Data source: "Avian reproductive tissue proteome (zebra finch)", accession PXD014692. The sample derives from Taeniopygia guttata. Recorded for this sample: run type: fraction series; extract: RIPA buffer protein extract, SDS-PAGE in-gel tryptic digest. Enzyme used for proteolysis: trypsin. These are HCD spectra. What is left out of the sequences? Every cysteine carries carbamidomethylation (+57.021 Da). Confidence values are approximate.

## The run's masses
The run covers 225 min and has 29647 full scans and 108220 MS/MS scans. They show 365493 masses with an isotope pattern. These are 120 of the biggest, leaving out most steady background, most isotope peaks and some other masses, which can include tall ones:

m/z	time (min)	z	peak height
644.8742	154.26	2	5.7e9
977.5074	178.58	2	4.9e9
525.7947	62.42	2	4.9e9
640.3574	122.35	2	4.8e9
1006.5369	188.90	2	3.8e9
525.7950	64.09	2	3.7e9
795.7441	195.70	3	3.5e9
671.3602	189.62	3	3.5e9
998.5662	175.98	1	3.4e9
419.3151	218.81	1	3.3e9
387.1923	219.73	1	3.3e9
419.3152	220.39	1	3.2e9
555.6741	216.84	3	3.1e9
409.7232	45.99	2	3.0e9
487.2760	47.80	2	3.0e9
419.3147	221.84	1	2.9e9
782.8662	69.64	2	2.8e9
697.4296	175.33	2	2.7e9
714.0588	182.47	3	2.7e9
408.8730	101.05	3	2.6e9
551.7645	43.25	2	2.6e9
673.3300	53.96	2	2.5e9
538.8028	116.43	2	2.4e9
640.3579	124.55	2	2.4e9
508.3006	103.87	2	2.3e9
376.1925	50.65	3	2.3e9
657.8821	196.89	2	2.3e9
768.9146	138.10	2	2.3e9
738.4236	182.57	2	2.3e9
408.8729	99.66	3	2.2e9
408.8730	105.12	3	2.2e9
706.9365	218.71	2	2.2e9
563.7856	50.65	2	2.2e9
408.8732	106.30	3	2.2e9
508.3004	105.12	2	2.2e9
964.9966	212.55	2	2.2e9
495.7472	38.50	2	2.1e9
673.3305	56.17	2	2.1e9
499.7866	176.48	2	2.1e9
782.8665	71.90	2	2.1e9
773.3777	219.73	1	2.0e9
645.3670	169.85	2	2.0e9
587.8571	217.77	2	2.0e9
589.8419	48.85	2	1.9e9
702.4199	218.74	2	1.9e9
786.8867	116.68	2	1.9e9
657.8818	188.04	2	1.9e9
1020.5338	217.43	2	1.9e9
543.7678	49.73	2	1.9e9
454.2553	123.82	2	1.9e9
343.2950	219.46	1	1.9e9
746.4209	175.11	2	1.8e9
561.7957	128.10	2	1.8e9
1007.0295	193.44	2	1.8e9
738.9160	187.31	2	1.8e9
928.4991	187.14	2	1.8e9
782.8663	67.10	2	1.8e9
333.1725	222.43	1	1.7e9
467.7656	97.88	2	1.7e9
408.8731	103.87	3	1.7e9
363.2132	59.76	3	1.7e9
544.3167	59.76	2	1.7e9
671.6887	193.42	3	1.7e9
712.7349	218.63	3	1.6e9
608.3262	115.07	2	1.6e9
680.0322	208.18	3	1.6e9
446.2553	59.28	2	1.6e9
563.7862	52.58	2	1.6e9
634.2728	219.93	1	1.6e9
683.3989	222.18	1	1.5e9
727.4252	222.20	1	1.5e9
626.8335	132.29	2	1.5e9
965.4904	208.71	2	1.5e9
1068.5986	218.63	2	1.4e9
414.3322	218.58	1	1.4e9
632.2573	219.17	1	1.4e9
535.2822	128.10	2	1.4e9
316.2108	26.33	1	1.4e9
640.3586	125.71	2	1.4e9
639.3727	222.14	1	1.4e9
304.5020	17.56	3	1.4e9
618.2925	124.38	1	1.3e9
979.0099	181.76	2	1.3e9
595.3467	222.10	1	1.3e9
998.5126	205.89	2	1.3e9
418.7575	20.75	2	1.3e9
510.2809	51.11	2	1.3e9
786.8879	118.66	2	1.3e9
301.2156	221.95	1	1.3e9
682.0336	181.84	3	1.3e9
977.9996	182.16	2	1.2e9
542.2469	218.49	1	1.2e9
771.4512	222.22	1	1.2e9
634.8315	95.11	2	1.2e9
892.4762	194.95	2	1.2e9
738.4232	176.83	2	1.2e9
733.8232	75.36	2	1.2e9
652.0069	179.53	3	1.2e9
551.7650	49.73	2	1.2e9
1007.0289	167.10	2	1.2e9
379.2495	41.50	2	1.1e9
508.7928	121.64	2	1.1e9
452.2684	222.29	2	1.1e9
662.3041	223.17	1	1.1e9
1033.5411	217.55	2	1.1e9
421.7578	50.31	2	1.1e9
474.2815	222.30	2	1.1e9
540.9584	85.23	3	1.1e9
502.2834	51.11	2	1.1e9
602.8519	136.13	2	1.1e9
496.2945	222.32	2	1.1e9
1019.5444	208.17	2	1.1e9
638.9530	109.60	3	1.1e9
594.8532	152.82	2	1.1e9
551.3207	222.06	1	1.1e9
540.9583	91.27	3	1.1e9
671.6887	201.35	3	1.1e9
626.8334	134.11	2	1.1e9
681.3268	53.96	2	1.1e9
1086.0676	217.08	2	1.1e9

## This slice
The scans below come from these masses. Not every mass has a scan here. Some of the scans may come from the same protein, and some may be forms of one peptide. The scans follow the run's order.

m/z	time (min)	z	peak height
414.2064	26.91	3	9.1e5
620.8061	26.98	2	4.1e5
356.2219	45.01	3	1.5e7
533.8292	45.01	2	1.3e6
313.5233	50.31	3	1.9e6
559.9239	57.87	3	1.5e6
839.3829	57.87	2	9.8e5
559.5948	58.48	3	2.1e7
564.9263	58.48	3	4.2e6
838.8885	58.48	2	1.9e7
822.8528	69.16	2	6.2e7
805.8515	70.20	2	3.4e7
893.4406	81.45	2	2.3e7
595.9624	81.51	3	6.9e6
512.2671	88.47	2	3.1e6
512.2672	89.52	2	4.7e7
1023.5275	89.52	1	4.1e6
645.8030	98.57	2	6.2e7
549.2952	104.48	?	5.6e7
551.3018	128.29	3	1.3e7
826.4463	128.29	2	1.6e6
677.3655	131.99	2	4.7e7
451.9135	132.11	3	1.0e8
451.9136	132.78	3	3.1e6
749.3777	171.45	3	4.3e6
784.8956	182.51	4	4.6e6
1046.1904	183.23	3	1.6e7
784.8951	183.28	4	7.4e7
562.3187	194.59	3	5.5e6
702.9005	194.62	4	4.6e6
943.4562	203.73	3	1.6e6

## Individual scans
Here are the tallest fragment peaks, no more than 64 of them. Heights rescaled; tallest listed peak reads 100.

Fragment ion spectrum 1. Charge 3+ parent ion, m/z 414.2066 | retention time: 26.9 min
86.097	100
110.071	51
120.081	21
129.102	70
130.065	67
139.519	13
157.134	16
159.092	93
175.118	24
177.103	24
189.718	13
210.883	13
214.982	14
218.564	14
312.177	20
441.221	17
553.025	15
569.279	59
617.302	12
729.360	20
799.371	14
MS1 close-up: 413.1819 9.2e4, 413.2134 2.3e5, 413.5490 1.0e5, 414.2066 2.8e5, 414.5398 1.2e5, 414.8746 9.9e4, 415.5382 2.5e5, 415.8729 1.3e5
Fragment assignments:
175.12	y1
312.18	y2
441.22	y3
569.28	y5
729.36	b6
110.07	Imm-H
159.09	Imm-W
Hits: {"KVEEWGAEHR": "99%"}

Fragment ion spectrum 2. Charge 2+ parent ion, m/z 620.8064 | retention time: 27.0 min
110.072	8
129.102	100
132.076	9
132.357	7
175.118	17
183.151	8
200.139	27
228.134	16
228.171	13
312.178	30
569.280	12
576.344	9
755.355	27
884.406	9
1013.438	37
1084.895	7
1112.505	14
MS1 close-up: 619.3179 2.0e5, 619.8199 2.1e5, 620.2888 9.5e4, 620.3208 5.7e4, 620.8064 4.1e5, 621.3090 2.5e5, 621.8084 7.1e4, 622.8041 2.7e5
Same neutral mass as scan 1, at another charge and at about the same time. The peaks in common include that scan's y1, y2 and y5.
Fragment assignments:
175.12	y1
312.18	y2
569.28	y5
755.36	y6
884.41	y7
1013.44	y8
1112.51	y9
228.17	b2
110.07	Imm-H
Hits: {"KVEEWGAEHR": "99%"}

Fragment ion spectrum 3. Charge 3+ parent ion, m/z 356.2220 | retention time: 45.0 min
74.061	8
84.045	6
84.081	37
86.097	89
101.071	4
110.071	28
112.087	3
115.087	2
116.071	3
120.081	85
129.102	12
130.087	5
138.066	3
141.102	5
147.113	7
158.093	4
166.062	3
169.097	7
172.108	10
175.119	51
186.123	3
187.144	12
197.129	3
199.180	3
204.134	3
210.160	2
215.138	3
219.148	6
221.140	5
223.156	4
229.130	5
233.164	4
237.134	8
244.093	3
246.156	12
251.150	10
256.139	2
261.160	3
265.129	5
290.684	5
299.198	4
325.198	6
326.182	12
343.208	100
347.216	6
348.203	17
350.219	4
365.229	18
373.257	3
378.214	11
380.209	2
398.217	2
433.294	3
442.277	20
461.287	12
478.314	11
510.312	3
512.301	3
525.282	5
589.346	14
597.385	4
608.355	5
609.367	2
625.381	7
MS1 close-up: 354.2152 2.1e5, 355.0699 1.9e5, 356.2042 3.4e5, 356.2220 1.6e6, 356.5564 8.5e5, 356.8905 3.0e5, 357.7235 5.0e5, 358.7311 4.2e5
Fragment assignments:
175.12	y1
246.16	y2
343.21	y3
172.11	y3(2+)
442.28	y4
589.35	y5
365.23	b3
478.31	b4
625.38	b5
158.09	y1-NH3
229.13	y2-NH3
325.20	y3-H2O
326.18	y3-NH3
210.16	b2-H2O
347.22	b3-H2O
348.20	b3-NH3
461.29	b4-NH3
608.36	b5-NH3
597.39	a5
350.22	p-H2O(3+)
141.10	int PA-CO
169.10	int PA
197.13	int VP
223.16	int HI-CO
233.16	int IF-CO
237.13	int VH
251.15	int HI
261.16	int IF
398.22	int HIF
84.08	Imm-K-NH3
86.10	Imm-L/I
110.07	Imm-H
112.09	Imm-R-NH3
120.08	Imm-F
Hits: {"KVHIFVPAR": "99%"}

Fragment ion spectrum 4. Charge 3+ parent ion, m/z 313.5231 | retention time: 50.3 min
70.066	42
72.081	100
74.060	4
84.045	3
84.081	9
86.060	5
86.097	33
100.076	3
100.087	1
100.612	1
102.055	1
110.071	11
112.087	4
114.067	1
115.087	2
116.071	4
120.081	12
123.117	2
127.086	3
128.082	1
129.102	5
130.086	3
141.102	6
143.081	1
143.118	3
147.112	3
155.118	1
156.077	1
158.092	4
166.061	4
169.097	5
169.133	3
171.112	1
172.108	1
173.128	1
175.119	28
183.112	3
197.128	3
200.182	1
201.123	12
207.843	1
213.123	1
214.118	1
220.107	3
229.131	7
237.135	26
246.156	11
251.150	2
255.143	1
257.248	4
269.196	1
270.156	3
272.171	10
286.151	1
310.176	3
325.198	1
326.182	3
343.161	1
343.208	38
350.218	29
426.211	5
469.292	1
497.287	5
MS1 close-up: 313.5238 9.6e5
Compared with scan 3, the neutral mass is about 128.10 Da lighter. Shared peaks include scan 3's y1, y2, y3 and y3(2+). Moved by the same mass: scan 3's b3 to 237.14 (b2 here), b4 to 350.22 (b3 here), b5 to 497.29 (b4 here).
Fragment assignments:
175.12	y1
246.16	y2
343.21	y3
172.11	y3(2+)
237.14	b2
350.22	b3
497.29	b4
158.09	y1-NH3
229.13	y2-NH3
325.20	y3-H2O
326.18	y3-NH3
469.29	a4
141.10	int PA-CO
169.10	int PA
169.13	int VP-CO
197.13	int VP
251.15	int HI
70.07	Imm-P
72.08	Imm-V
86.10	Imm-L/I
110.07	Imm-H
112.09	Imm-R-NH3
120.08	Imm-F
Hits: {"VHIFVPAR": "98%"}

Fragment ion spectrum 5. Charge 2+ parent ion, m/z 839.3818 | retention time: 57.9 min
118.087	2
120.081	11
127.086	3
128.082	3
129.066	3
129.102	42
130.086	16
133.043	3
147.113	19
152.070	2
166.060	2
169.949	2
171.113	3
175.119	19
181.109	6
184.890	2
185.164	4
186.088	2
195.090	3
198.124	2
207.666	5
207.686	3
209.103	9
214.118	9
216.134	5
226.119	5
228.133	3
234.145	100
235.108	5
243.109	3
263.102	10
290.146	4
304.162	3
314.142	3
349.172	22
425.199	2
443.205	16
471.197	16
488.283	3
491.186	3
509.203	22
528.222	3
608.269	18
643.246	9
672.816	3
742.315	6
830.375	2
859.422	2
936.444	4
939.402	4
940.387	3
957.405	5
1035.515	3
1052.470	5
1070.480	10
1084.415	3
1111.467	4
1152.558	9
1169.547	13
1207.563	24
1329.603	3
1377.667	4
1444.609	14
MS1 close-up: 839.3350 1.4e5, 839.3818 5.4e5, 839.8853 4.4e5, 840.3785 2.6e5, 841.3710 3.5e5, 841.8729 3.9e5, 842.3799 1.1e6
Fragment assignments:
147.11	y1
234.15	y2
349.17	y3
509.20	y4
608.27	y5
936.44	y8
1035.52	y9
1207.56	y11
672.82	y12(2+)
263.10	b2
471.20	b4
528.22	b5
643.25	b6
742.32	b7
957.41	b9
1070.48	b10
1169.55	b11
1444.61	b13
129.10	y1-H2O
130.09	y1-NH3
216.13	y2-H2O
491.19	y4-H2O
939.40	b9-H2O
940.39	b9-NH3
1052.47	b10-H2O
235.11	a2
443.21	a4
830.38	p-H2O(2+)
181.11	int AH-CO
195.09	int HG
209.10	int AH
214.12	int VN
120.08	Imm-F
133.04	Imm-C(cam)
Hits: {"FDAHGDVNTIVCN(+0.98)SK": "99%"}

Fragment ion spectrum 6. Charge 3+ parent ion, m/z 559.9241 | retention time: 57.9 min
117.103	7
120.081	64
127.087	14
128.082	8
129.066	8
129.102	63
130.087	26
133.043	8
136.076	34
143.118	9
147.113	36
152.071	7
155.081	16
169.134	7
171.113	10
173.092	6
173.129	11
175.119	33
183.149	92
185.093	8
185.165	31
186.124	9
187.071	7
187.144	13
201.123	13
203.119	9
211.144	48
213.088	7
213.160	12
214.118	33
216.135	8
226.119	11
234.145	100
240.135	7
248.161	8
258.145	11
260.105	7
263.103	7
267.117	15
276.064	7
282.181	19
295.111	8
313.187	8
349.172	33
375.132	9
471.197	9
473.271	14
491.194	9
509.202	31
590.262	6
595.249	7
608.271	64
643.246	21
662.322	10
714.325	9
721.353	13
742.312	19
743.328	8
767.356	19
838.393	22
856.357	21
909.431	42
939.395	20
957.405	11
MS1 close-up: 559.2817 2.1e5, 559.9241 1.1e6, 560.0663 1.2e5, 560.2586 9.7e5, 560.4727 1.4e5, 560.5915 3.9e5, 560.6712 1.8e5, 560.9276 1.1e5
Same neutral mass as scan 5, at another charge and at about the same time. The peaks in common include scan 5's b6, b7, b9, y1, y2, y3, y4 and y5.
Fragment assignments:
147.11	y1
234.15	y2
349.17	y3
509.20	y4
608.27	y5
721.35	y6
263.10	b2
471.20	b4
643.25	b6
742.31	b7
856.36	b8
957.41	b9
129.10	y1-H2O
130.09	y1-NH3
216.14	y2-H2O
491.19	y4-H2O
590.26	y5-H2O
939.40	b9-H2O
714.33	a7
375.13	int VCN(+0.98)
120.08	Imm-F
133.04	Imm-C(cam)
Hits: {"FDAHGDVNTIVCN(+0.98)SK": "99%"}

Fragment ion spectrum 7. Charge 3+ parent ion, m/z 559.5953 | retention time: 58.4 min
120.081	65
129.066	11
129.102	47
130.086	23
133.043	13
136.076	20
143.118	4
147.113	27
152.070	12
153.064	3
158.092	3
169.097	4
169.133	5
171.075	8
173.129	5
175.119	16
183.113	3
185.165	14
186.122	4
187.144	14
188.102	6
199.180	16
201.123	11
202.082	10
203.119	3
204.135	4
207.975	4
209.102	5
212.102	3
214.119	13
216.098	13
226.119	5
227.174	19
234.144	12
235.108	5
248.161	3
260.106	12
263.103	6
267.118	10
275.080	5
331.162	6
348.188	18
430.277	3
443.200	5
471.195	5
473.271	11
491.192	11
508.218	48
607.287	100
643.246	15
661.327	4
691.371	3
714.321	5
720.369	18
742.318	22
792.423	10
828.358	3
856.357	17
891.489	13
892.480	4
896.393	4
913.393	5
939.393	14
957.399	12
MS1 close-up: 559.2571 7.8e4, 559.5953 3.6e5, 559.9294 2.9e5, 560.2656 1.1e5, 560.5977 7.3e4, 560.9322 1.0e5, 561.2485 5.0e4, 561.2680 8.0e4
Relative to scan 5, this peptide measures about 0.98 Da lighter. Shared peaks include scan 5's b2, b4, b6, b7, b9, y1 and y2. Moved by the same mass: scan 5's y3 to 348.19, y4 to 508.22, y5 to 607.29.
Fragment assignments:
147.11	y1
234.14	y2
348.19	y3
508.22	y4
607.29	y5
720.37	y6
263.10	b2
471.20	b4
643.25	b6
742.32	b7
856.36	b8
957.40	b9
129.10	y1-H2O
130.09	y1-NH3
331.16	y3-NH3
491.19	y4-NH3
939.39	b9-H2O
235.11	a2
443.20	a4
714.32	a7
828.36	a8
186.12	int VN-CO
188.10	int NT-CO
202.08	int NS
209.10	int AH
214.12	int VN
216.10	int NT
260.11	int VC
275.08	int CN
120.08	Imm-F
133.04	Imm-C(cam)
Hits: {"FDAHGDVNTIVCNSK": "99%"}

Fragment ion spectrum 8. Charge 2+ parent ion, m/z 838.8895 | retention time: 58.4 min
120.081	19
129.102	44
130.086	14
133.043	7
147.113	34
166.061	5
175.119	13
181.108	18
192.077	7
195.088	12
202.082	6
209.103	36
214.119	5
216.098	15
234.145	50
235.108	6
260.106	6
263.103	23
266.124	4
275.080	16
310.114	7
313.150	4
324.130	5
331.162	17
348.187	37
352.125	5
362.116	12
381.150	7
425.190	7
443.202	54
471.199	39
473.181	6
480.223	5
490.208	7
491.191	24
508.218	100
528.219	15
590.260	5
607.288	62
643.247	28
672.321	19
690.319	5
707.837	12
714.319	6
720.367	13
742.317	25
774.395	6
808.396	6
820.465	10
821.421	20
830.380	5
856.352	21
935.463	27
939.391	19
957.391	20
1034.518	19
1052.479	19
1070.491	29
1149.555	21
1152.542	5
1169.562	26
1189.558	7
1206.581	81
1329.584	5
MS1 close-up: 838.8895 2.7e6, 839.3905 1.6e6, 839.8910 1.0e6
The same neutral mass as scan 7, in a different charge state and at about the same time. Shared peaks include scan 7's b7, b8, y1, y2, y3, y4, y5 and y6.
Fragment assignments:
147.11	y1
234.15	y2
348.19	y3
508.22	y4
607.29	y5
720.37	y6
821.42	y7
935.46	y8
1034.52	y9
1149.56	y10
1206.58	y11
672.32	y12(2+)
707.84	y13(2+)
263.10	b2
471.20	b4
528.22	b5
643.25	b6
742.32	b7
856.35	b8
1070.49	b10
1169.56	b11
1329.58	b12
129.10	y1-H2O
130.09	y1-NH3
331.16	y3-NH3
490.21	y4-H2O
491.19	y4-NH3
590.26	y5-NH3
1189.56	y11-NH3
939.39	b9-H2O
1052.48	b10-H2O
1152.54	b11-NH3
235.11	a2
443.20	a4
714.32	a7
830.38	p-NH3(2+)
181.11	int AH-CO
195.09	int HG
202.08	int NS
209.10	int AH
214.12	int VN
216.10	int NT
260.11	int VC
266.12	int AHG
275.08	int CN
310.11	int HGD
324.13	int DAH
362.12	int CNS
381.15	int DAHG
120.08	Imm-F
133.04	Imm-C(cam)
Hits: {"FDAHGDVNTIVCNSK": "99%"}

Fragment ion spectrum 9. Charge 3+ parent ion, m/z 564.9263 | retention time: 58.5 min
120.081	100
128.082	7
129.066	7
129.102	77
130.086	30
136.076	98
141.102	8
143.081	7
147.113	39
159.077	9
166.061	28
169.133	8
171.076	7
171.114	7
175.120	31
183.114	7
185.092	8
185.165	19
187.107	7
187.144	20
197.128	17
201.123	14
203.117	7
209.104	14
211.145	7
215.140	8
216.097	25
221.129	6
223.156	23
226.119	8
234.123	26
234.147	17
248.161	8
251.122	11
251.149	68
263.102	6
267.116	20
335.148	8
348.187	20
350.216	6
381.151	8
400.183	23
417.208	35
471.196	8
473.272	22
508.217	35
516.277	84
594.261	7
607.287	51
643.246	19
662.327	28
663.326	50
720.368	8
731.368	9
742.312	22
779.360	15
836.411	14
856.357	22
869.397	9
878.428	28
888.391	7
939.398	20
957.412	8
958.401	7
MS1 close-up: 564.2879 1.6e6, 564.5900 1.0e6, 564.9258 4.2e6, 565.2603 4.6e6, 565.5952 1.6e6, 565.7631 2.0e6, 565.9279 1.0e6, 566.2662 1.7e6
Fragment assignments: no assignments
Hits: no reliable match

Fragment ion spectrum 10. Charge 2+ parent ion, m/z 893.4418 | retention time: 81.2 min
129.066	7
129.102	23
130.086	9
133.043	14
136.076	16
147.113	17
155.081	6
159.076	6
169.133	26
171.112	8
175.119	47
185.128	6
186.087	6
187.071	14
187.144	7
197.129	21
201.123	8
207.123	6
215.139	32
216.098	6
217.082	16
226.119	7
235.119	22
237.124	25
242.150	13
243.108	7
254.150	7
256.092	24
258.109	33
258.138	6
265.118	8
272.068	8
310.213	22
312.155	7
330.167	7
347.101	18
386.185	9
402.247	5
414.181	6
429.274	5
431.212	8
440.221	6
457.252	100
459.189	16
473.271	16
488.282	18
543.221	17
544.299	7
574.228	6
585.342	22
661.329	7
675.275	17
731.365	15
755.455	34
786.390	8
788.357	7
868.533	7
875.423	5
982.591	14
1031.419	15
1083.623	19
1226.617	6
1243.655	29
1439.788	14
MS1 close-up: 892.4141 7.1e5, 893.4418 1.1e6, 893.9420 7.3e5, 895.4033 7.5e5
Fragment assignments:
175.12	y1
457.25	y4
585.34	y5
755.46	y7
868.53	y8
982.59	y9
1083.62	y10
1243.66	y11
1439.79	y13
347.10	b3
543.22	b5
1031.42	b9
440.22	y4-NH3
1226.62	y11-NH3
272.07	b2-H2O
254.15	int GPV
414.18	int CGPV
133.04	Imm-C(cam)
Hits: {"(+42.01)-SCGPVCTNLGLKPGQR": "99%"}

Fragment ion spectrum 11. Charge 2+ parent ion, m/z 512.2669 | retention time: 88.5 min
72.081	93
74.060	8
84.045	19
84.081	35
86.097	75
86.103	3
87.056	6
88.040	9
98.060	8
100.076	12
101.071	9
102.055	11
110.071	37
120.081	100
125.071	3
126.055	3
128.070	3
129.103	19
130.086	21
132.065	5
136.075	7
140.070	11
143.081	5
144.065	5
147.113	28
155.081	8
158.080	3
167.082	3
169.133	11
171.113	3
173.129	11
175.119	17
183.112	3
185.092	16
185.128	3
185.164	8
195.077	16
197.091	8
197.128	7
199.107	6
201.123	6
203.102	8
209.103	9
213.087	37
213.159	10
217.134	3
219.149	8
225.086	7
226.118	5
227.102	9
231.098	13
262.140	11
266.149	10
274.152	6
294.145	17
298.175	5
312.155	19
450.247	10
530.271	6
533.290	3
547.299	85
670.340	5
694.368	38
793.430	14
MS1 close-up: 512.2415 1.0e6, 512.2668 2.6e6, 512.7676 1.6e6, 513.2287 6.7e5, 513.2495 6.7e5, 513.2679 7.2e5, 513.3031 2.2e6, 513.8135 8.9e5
Fragment assignments:
175.12	y1
450.25	y3
547.30	y4
274.15	y4(2+)
694.37	y5
793.43	y6
231.10	b2
530.27	y4-NH3
213.09	b2-H2O
312.16	b3-H2O
102.06	a1
203.10	a2
173.13	int TV-CO
183.11	int TV-H2O
201.12	int TV
72.08	Imm-V
74.06	Imm-T
84.05	Imm-E-H2O
101.07	Imm-Q
120.08	Imm-F
Hits: {"ETVFPFQR": "99%"}

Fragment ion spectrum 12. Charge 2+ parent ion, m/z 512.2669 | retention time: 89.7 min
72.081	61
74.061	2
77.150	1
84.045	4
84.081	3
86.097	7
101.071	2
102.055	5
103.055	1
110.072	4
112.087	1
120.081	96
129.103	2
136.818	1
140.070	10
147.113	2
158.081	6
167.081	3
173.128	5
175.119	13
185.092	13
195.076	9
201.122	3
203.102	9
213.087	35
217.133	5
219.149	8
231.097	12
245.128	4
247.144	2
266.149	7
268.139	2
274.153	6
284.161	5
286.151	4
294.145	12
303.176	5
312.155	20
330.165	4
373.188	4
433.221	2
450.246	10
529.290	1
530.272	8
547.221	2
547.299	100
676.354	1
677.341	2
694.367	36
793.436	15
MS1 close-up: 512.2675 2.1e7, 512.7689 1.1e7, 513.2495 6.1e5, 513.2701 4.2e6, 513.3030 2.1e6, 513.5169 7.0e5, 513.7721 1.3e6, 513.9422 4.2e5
Same precursor as scan 11. Shared peaks include that scan's b2, y1, y3, y4, y4(2+), y5 and y6.
Fragment assignments:
175.12	y1
303.18	y2
450.25	y3
547.30	y4
274.15	y4(2+)
694.37	y5
793.44	y6
231.10	b2
330.17	b3
286.15	y2-NH3
433.22	y3-NH3
529.29	y4-H2O
530.27	y4-NH3
677.34	y5-NH3
213.09	b2-H2O
312.16	b3-H2O
102.06	a1
203.10	a2
173.13	int TV-CO
201.12	int TV
217.13	int FP-CO
219.15	int VF-CO
245.13	int FP
247.14	int VF
373.19	int PFQ
72.08	Imm-V
74.06	Imm-T
84.05	Imm-E-H2O
101.07	Imm-Q
112.09	Imm-R-NH3
120.08	Imm-F
Hits: {"ETVFPFQR": "99%"}

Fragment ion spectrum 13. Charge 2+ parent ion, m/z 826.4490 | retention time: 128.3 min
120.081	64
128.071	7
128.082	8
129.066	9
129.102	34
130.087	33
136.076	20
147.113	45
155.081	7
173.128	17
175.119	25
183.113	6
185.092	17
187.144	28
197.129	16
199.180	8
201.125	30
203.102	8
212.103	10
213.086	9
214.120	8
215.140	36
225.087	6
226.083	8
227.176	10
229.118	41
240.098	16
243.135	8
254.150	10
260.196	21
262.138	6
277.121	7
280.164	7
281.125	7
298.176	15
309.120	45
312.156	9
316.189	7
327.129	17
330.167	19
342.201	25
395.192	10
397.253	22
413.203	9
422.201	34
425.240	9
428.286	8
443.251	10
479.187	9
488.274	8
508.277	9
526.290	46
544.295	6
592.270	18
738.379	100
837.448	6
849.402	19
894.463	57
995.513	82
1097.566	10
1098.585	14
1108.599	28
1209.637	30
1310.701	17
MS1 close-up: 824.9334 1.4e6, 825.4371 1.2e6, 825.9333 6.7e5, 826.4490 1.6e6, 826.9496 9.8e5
Fragment assignments:
147.11	y1
260.20	y2
397.25	y3
526.29	y4
738.38	y6
837.45	y7
894.46	y8
995.51	y9
1108.60	y10
1209.64	y11
1310.70	y12
229.12	b2
342.20	b3
443.25	b4
544.30	b5
129.10	y1-H2O
130.09	y1-NH3
425.24	b4-H2O
201.13	a2
185.09	int PD-CO
187.14	int IT-CO
197.13	int VP
203.10	int TT
213.09	int PD
215.14	int IT
254.15	int GVP
298.18	int ITT-H2O
312.16	int VPD
316.19	int ITT
330.17	int DIT
479.19	int PDEH
592.27	int PDEHI
Hits: {"LDITTLTGVPDEHIK": "99%"}

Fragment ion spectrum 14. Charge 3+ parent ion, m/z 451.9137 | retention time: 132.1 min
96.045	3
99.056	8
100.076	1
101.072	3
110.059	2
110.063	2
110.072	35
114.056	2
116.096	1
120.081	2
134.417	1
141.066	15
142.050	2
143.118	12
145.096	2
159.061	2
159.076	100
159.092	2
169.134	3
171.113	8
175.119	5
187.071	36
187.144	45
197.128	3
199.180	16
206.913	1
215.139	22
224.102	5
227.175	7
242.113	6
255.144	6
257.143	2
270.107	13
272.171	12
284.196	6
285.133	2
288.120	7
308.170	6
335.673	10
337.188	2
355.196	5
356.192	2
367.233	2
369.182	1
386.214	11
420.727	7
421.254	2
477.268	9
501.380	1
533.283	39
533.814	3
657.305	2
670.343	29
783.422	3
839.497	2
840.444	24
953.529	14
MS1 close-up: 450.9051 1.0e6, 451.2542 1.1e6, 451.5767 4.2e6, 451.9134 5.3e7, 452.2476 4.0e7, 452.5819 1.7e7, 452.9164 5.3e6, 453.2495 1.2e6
Fragment assignments:
175.12	y1
272.17	y2
386.21	y3
533.28	y4
670.34	y5
335.67	y5(2+)
783.42	y6
840.44	y7
420.73	y7(2+)
953.53	y8
477.27	y8(2+)
533.81	y9(2+)
187.07	b2
288.12	b3
255.14	y2-NH3
270.11	b3-H2O
159.08	a2
143.12	int LG-CO
171.11	int LG
187.14	int TL-CO
197.13	int TL-H2O
199.18	int LL-CO
215.14	int TL
227.18	int LL
284.20	int LLG
285.13	int HF
308.17	int GLH
421.25	int LGLH
110.07	Imm-H
120.08	Imm-F
Hits: {"DATLLGLHFNPR": "99%"}

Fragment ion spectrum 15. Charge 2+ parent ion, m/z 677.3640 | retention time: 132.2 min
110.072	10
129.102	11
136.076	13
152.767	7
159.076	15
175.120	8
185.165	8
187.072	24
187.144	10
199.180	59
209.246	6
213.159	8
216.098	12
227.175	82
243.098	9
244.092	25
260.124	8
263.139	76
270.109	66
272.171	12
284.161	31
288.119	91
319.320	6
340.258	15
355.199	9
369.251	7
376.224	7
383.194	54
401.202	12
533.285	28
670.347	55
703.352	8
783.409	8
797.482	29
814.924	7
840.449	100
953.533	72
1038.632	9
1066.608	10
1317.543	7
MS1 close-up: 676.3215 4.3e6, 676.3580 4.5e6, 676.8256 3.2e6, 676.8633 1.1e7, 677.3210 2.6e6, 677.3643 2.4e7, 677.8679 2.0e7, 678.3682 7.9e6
Same neutral mass as scan 14, in a different charge state and at about the same time. The peaks in common include scan 14's b2, b3, y1, y2, y4, y5, y7 and y8.
Fragment assignments:
175.12	y1
272.17	y2
533.29	y4
670.35	y5
840.45	y7
953.53	y8
1066.61	y9
187.07	b2
288.12	b3
401.20	b4
270.11	b3-H2O
383.19	b4-H2O
159.08	a2
260.12	a3
199.18	int LL-CO
227.18	int LL
110.07	Imm-H
Hits: {"DATLLGLHFNPR": "99%"}

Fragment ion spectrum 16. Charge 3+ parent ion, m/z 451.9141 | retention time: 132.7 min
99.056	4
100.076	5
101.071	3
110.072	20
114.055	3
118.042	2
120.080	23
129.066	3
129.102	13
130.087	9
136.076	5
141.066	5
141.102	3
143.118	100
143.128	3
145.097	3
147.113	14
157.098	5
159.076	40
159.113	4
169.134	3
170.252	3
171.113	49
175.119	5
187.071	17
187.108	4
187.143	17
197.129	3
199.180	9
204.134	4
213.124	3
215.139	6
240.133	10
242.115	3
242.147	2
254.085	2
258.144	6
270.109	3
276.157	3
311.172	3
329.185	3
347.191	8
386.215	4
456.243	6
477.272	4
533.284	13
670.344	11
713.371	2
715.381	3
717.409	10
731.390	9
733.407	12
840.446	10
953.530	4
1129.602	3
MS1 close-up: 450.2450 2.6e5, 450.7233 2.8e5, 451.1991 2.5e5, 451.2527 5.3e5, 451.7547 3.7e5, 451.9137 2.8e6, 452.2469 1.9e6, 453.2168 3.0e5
The same precursor as scan 14. The peaks in common include that scan's b2, y1, y3, y4, y5, y7, y8 and y8(2+).
Fragment assignments:
175.12	y1
386.22	y3
533.28	y4
670.34	y5
840.45	y7
953.53	y8
477.27	y8(2+)
187.07	b2
270.11	b3-H2O
159.08	a2
110.07	Imm-H
120.08	Imm-F
Hits: {"DATLLGLHFNPR": "99%"}

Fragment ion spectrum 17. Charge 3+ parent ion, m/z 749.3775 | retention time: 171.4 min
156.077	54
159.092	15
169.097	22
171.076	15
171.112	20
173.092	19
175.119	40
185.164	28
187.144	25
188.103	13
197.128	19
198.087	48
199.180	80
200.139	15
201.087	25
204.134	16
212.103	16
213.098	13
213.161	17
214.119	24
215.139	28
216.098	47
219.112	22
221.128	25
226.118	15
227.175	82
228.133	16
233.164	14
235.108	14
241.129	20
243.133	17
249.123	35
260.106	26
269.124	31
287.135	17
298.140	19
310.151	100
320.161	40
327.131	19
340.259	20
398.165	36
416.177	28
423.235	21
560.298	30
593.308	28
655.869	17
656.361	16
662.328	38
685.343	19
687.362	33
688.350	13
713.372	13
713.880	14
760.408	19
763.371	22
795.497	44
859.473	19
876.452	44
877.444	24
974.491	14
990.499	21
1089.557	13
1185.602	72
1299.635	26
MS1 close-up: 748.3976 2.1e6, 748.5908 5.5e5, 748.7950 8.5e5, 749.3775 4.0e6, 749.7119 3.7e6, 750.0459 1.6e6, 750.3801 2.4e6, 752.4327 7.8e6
Fragment assignments:
156.08	y1
213.10	y2
310.15	y3
423.24	y4
560.30	y5
760.41	y7
859.47	y8
1185.60	y11
593.31	y11(2+)
1299.64	y12
216.10	b3
287.14	b4
416.18	b5
198.09	b3-H2O
269.12	b4-H2O
398.17	b5-H2O
188.10	a3
320.16	int TFA
327.13	int PND
Hits: {"GGTAEITFAVNPNDVTVHLPGH": "99%"}

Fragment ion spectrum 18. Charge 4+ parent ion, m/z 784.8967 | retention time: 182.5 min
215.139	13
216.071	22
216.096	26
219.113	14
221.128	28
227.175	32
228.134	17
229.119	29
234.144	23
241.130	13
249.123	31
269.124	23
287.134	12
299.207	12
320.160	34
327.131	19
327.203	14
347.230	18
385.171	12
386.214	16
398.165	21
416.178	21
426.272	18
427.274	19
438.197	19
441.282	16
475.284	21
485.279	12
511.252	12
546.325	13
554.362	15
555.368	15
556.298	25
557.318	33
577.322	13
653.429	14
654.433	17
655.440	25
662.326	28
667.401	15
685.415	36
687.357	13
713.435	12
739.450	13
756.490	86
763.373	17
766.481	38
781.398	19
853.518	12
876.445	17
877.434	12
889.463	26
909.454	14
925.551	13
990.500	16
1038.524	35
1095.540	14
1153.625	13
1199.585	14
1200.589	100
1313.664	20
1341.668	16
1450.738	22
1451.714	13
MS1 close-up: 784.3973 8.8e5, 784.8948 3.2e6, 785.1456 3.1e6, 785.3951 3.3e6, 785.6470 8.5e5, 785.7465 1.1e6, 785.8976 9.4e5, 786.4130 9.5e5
Compared with scan 17, the neutral mass is about 890.45 Da heavier. The peaks in common include scan 17's b3, b4 and b5. Moved by the same mass, divided by the ion's charge: that scan's y3 to 1200.59 (y10 here), y4 to 1313.66 (y11 here), y5 to 1450.74 (y12 here), y11(2+) to 1038.52 (y18(2+) here).
Fragment assignments:
386.21	y3
781.40	y6
909.45	y7
1200.59	y10
1313.66	y11
1450.74	y12
1038.52	y18(2+)
1095.54	y19(2+)
216.10	b3
287.13	b4
416.18	b5
269.12	b4-H2O
398.17	b5-H2O
511.25	b6-H2O
320.16	int TFA
327.13	int PND
Hits: {"GGTAEITFAVNPNDVTVHLPGHQFTFPNR": "90%"}

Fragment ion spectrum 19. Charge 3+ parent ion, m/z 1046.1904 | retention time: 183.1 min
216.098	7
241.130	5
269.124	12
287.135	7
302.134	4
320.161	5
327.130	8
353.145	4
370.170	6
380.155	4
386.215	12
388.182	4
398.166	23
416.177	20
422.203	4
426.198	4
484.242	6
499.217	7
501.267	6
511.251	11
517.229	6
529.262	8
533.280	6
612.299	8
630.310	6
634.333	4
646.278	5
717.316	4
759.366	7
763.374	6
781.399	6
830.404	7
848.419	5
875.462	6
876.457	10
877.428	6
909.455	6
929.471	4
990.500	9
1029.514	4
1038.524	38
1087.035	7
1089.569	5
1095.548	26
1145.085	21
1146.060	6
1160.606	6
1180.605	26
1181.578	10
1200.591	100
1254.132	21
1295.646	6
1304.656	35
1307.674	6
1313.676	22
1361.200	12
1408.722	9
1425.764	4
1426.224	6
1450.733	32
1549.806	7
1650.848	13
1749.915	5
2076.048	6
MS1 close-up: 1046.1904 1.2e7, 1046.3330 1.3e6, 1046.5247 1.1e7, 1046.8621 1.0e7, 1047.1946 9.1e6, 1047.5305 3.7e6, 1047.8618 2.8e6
Same neutral mass as scan 18, at another charge. Shared peaks include that scan's y3, y6, y7, y10, y11, y12, y18(2+) and y19(2+).
Fragment assignments:
386.22	y3
533.28	y4
634.33	y5
781.40	y6
909.46	y7
1200.59	y10
1313.68	y11
1450.73	y12
1549.81	y13
1650.85	y14
1749.92	y15
875.46	y15(2+)
2076.05	y18
1038.52	y18(2+)
1095.55	y19(2+)
1145.09	y20(2+)
1180.61	y21(2+)
1254.13	y22(2+)
1304.66	y23(2+)
1361.20	y24(2+)
216.10	b3
287.14	b4
416.18	b5
529.26	b6
630.31	b7
848.42	b9
1029.51	y18-H2O(2+)
1087.04	y19-NH3(2+)
269.12	b4-H2O
398.17	b5-H2O
511.25	b6-H2O
612.30	b7-H2O
759.37	b8-H2O
830.40	b9-H2O
929.47	b10-H2O
388.18	a5
501.27	a6
302.13	int TAE
320.16	int TFA
327.13	int PND
426.20	int PNDV
Hits: {"GGTAEITFAVNPNDVTVHLPGHQFTFPNR": "99%"}

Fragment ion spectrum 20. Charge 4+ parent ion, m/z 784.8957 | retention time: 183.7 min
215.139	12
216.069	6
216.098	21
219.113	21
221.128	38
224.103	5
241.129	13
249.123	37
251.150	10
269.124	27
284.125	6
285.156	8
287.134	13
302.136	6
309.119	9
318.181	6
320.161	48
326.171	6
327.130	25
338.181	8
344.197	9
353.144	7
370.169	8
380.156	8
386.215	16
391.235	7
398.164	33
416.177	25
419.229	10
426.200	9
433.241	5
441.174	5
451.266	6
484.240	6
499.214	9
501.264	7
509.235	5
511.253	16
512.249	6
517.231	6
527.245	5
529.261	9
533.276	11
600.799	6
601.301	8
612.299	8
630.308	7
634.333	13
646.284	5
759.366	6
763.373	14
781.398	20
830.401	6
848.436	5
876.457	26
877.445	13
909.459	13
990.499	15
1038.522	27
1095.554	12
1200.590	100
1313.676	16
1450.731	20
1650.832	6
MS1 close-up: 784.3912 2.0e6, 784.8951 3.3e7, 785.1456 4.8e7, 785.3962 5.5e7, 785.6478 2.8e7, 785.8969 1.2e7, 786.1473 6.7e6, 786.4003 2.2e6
The same precursor as scan 18. Recurring here: that scan's y3, y6, y7, y10, y11, y12, y18(2+) and y19(2+).
Fragment assignments:
386.22	y3
634.33	y5
781.40	y6
909.46	y7
1200.59	y10
600.80	y10(2+)
1313.68	y11
1450.73	y12
1038.52	y18(2+)
1095.55	y19(2+)
216.10	b3
287.13	b4
416.18	b5
529.26	b6
630.31	b7
269.12	b4-H2O
398.16	b5-H2O
511.25	b6-H2O
612.30	b7-H2O
759.37	b8-H2O
830.40	b9-H2O
501.26	a6
215.14	int IT
219.11	int FA
221.13	int TF-CO
249.12	int TF
251.15	int HL
284.13	int TAE-H2O
285.16	int AVN
302.14	int TAE
318.18	int FAV
320.16	int TFA
327.13	int PND
338.18	int TVH
419.23	int TFAV
426.20	int PNDV
433.24	int ITFA
441.17	int NPND
451.27	int TVHL
527.25	int PNDVT
601.30	y10(2+) isotope
Hits: {"GGTAEITFAVNPNDVTVHLPGHQFTFPNR": "99%"}

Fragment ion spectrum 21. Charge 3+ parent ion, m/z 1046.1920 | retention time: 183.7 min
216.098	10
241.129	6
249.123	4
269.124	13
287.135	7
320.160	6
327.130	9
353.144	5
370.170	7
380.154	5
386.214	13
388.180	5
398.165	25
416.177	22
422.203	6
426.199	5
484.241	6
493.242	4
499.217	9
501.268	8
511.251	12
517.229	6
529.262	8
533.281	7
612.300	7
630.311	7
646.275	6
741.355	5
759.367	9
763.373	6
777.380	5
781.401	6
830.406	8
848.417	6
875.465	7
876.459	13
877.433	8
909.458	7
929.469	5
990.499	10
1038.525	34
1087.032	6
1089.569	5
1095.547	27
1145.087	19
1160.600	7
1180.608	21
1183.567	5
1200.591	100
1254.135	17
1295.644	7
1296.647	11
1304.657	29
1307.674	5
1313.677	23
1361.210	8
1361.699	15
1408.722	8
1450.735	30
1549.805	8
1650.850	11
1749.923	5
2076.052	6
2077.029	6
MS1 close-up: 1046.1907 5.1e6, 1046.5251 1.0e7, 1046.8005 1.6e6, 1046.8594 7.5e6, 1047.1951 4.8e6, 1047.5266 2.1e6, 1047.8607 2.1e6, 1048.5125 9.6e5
The same neutral mass as scan 20, at another charge and at about the same time. The peaks in common include that scan's y3, y6, y7, y10, y11, y12, y18(2+) and y19(2+).
Fragment assignments:
386.21	y3
533.28	y4
781.40	y6
909.46	y7
1200.59	y10
1313.68	y11
1450.74	y12
1549.81	y13
1650.85	y14
1749.92	y15
875.47	y15(2+)
2076.05	y18
1038.53	y18(2+)
1095.55	y19(2+)
1145.09	y20(2+)
1180.61	y21(2+)
1254.14	y22(2+)
1304.66	y23(2+)
1361.21	y24(2+)
216.10	b3
287.14	b4
416.18	b5
529.26	b6
630.31	b7
777.38	b8
848.42	b9
1183.57	y10-NH3
1296.65	y11-NH3
1087.03	y19-NH3(2+)
269.12	b4-H2O
398.17	b5-H2O
511.25	b6-H2O
612.30	b7-H2O
759.37	b8-H2O
830.41	b9-H2O
929.47	b10-H2O
388.18	a5
501.27	a6
249.12	int TF
320.16	int TFA
327.13	int PND
426.20	int PNDV
493.24	int FTFP
Hits: {"GGTAEITFAVNPNDVTVHLPGHQFTFPNR": "99%"}

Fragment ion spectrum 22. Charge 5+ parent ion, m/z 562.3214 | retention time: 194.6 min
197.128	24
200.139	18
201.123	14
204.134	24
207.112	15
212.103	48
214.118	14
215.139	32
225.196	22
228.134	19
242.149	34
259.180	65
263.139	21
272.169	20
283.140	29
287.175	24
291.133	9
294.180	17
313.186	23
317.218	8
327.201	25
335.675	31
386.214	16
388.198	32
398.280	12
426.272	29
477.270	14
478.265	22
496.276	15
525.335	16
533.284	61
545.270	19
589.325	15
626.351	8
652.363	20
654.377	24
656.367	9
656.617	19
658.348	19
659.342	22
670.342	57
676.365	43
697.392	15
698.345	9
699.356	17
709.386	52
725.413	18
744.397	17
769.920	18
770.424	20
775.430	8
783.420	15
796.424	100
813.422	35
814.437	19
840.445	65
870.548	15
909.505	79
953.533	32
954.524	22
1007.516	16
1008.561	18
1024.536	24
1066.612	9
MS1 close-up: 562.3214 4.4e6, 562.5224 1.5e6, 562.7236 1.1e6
Fragment assignments:
272.17	y2
386.21	y3
533.28	y4
670.34	y5
335.68	y5(2+)
783.42	y6
840.45	y7
953.53	y8
477.27	y8(2+)
1066.61	y9
769.92	y14(2+)
589.33	y16(3+)
626.35	b12-NH3(2+)
654.38	b13-H2O(2+)
283.14	int APN
327.20	int VLN
770.42	y14(2+) isotope
Hits: {"IAPNAKSFVLNLGKDATLLGLHFNPR at M+1": "85%"}

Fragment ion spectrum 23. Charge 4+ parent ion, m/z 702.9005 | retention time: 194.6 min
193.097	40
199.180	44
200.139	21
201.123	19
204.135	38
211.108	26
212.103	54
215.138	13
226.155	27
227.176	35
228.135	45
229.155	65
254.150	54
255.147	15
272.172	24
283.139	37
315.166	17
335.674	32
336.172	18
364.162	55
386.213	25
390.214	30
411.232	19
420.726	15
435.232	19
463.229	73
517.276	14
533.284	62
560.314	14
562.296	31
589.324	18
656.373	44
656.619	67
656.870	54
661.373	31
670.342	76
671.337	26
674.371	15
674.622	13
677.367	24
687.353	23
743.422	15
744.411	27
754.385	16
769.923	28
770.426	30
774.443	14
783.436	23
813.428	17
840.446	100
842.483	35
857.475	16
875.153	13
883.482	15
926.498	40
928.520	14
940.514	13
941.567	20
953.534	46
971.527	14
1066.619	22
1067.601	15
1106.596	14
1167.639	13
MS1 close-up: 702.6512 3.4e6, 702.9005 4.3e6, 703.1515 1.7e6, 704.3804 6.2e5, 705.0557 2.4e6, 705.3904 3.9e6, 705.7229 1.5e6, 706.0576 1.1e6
Fragment assignments:
272.17	y2
386.21	y3
533.28	y4
670.34	y5
335.67	y5(2+)
783.44	y6
840.45	y7
420.73	y7(2+)
953.53	y8
1066.62	y9
677.37	y12(2+)
769.92	y14(2+)
883.48	y16(2+)
589.32	y16(3+)
1106.60	y20(2+)
842.48	y23(3+)
928.52	b9
656.37	b19(3+)
255.15	y2-NH3
283.14	int APN
315.17	int KDA
411.23	int PNAK
770.43	y14(2+) isotope
Hits: {"IAPNAKSFVLNLGKDATLLGLHFNPR at M+2": "98%"}

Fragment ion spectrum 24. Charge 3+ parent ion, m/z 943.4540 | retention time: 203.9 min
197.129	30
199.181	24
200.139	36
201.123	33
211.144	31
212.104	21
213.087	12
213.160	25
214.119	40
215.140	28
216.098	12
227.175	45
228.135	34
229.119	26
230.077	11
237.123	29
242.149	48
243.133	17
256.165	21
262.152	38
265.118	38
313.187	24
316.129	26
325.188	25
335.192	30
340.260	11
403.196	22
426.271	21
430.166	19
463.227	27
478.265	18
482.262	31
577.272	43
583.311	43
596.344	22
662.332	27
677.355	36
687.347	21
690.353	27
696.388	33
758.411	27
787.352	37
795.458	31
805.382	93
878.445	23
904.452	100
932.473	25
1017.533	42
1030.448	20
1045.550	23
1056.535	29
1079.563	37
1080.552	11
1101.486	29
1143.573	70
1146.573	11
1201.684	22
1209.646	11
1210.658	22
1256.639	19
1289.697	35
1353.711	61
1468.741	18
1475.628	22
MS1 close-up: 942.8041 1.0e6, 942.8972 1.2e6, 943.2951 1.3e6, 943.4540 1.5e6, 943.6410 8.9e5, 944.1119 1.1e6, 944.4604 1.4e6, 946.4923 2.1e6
Fragment assignments:
335.19	y3
482.26	y4
583.31	y5
696.39	y6
795.46	y7
1056.54	y9
1143.57	y10
1256.64	y11
1353.71	y12
677.36	y12(2+)
1468.74	y13
316.13	b2
430.17	b3
787.35	b6
1030.45	b8
1101.49	b9
1475.63	b13
325.19	int NPL
Hits: {"WENPLM(+15.99)GWASTADPLSNM(+15.99)VLTFSTK": "90%"}

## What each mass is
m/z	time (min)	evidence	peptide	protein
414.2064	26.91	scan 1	KVEEWGAEHR	LGALS1
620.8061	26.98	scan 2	KVEEWGAEHR	LGALS1
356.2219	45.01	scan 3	KVHIFVPAR	NADH dehydrogenase [ubiquinone] iron-sulfur protein 4, mitochondrial (B5FZK8)
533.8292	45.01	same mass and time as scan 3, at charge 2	KVHIFVPAR	NADH dehydrogenase [ubiquinone] iron-sulfur protein 4, mitochondrial (B5FZK8)
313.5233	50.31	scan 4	VHIFVPAR	NADH dehydrogenase [ubiquinone] iron-sulfur protein 4, mitochondrial (B5FZK8)
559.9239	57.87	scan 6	FDAHGDVNTIVCN(+0.98)SK	LGALS1
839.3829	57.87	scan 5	FDAHGDVNTIVCN(+0.98)SK	LGALS1
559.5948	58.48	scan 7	FDAHGDVNTIVCNSK	LGALS1
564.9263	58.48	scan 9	unknown	-
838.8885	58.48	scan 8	FDAHGDVNTIVCNSK	LGALS1
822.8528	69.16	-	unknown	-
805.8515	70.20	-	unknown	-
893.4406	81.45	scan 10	(+42.01)-SCGPVCTNLGLKPGQR	LGALS1
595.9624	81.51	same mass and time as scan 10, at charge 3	(+42.01)-SCGPVCTNLGLKPGQR	LGALS1
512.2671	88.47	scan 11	ETVFPFQR	LGALS1
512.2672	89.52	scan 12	ETVFPFQR	LGALS1
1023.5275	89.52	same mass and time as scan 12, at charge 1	ETVFPFQR	LGALS1
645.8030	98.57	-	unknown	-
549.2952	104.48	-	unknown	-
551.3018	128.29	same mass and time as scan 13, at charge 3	LDITTLTGVPDEHIK	NADH dehydrogenase [ubiquinone] iron-sulfur protein 4, mitochondrial (B5FZK8)
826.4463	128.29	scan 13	LDITTLTGVPDEHIK	NADH dehydrogenase [ubiquinone] iron-sulfur protein 4, mitochondrial (B5FZK8)
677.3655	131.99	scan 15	DATLLGLHFNPR	LGALS1
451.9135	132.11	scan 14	DATLLGLHFNPR	LGALS1
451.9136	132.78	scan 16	DATLLGLHFNPR	LGALS1
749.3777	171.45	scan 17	GGTAEITFAVNPNDVTVHLPGH	LGALS1
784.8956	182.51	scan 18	GGTAEITFAVNPNDVTVHLPGHQFTFPNR	LGALS1
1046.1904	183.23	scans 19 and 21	GGTAEITFAVNPNDVTVHLPGHQFTFPNR	LGALS1
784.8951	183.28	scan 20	GGTAEITFAVNPNDVTVHLPGHQFTFPNR	LGALS1
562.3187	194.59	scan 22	IAPNAKSFVLNLGKDATLLGLHFNPR at M+1	LGALS1
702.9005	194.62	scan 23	IAPNAKSFVLNLGKDATLLGLHFNPR at M+2	LGALS1
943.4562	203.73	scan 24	WENPLM(+15.99)GWASTADPLSNM(+15.99)VLTFSTK	NADH dehydrogenase [ubiquinone] iron-sulfur protein 4, mitochondrial (B5FZK8)

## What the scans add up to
- Scans 1, 2, 5, 6, 7, 8, 10, 11, 12, 14, 15, 16, 17, 18, 19, 20, 21, 22 and 23: 8 peptides of Galectin (LGALS1, H0ZJV0). These scans cover residues 2-17 and 24-111 of its 134 residues.
- Scans 3, 4, 13 and 24: 4 peptides of NADH dehydrogenase [ubiquinone] iron-sulfur protein 4, mitochondrial (B5FZK8). These scans cover residues 55-69, 72-80 and 103-127 of its 171 residues.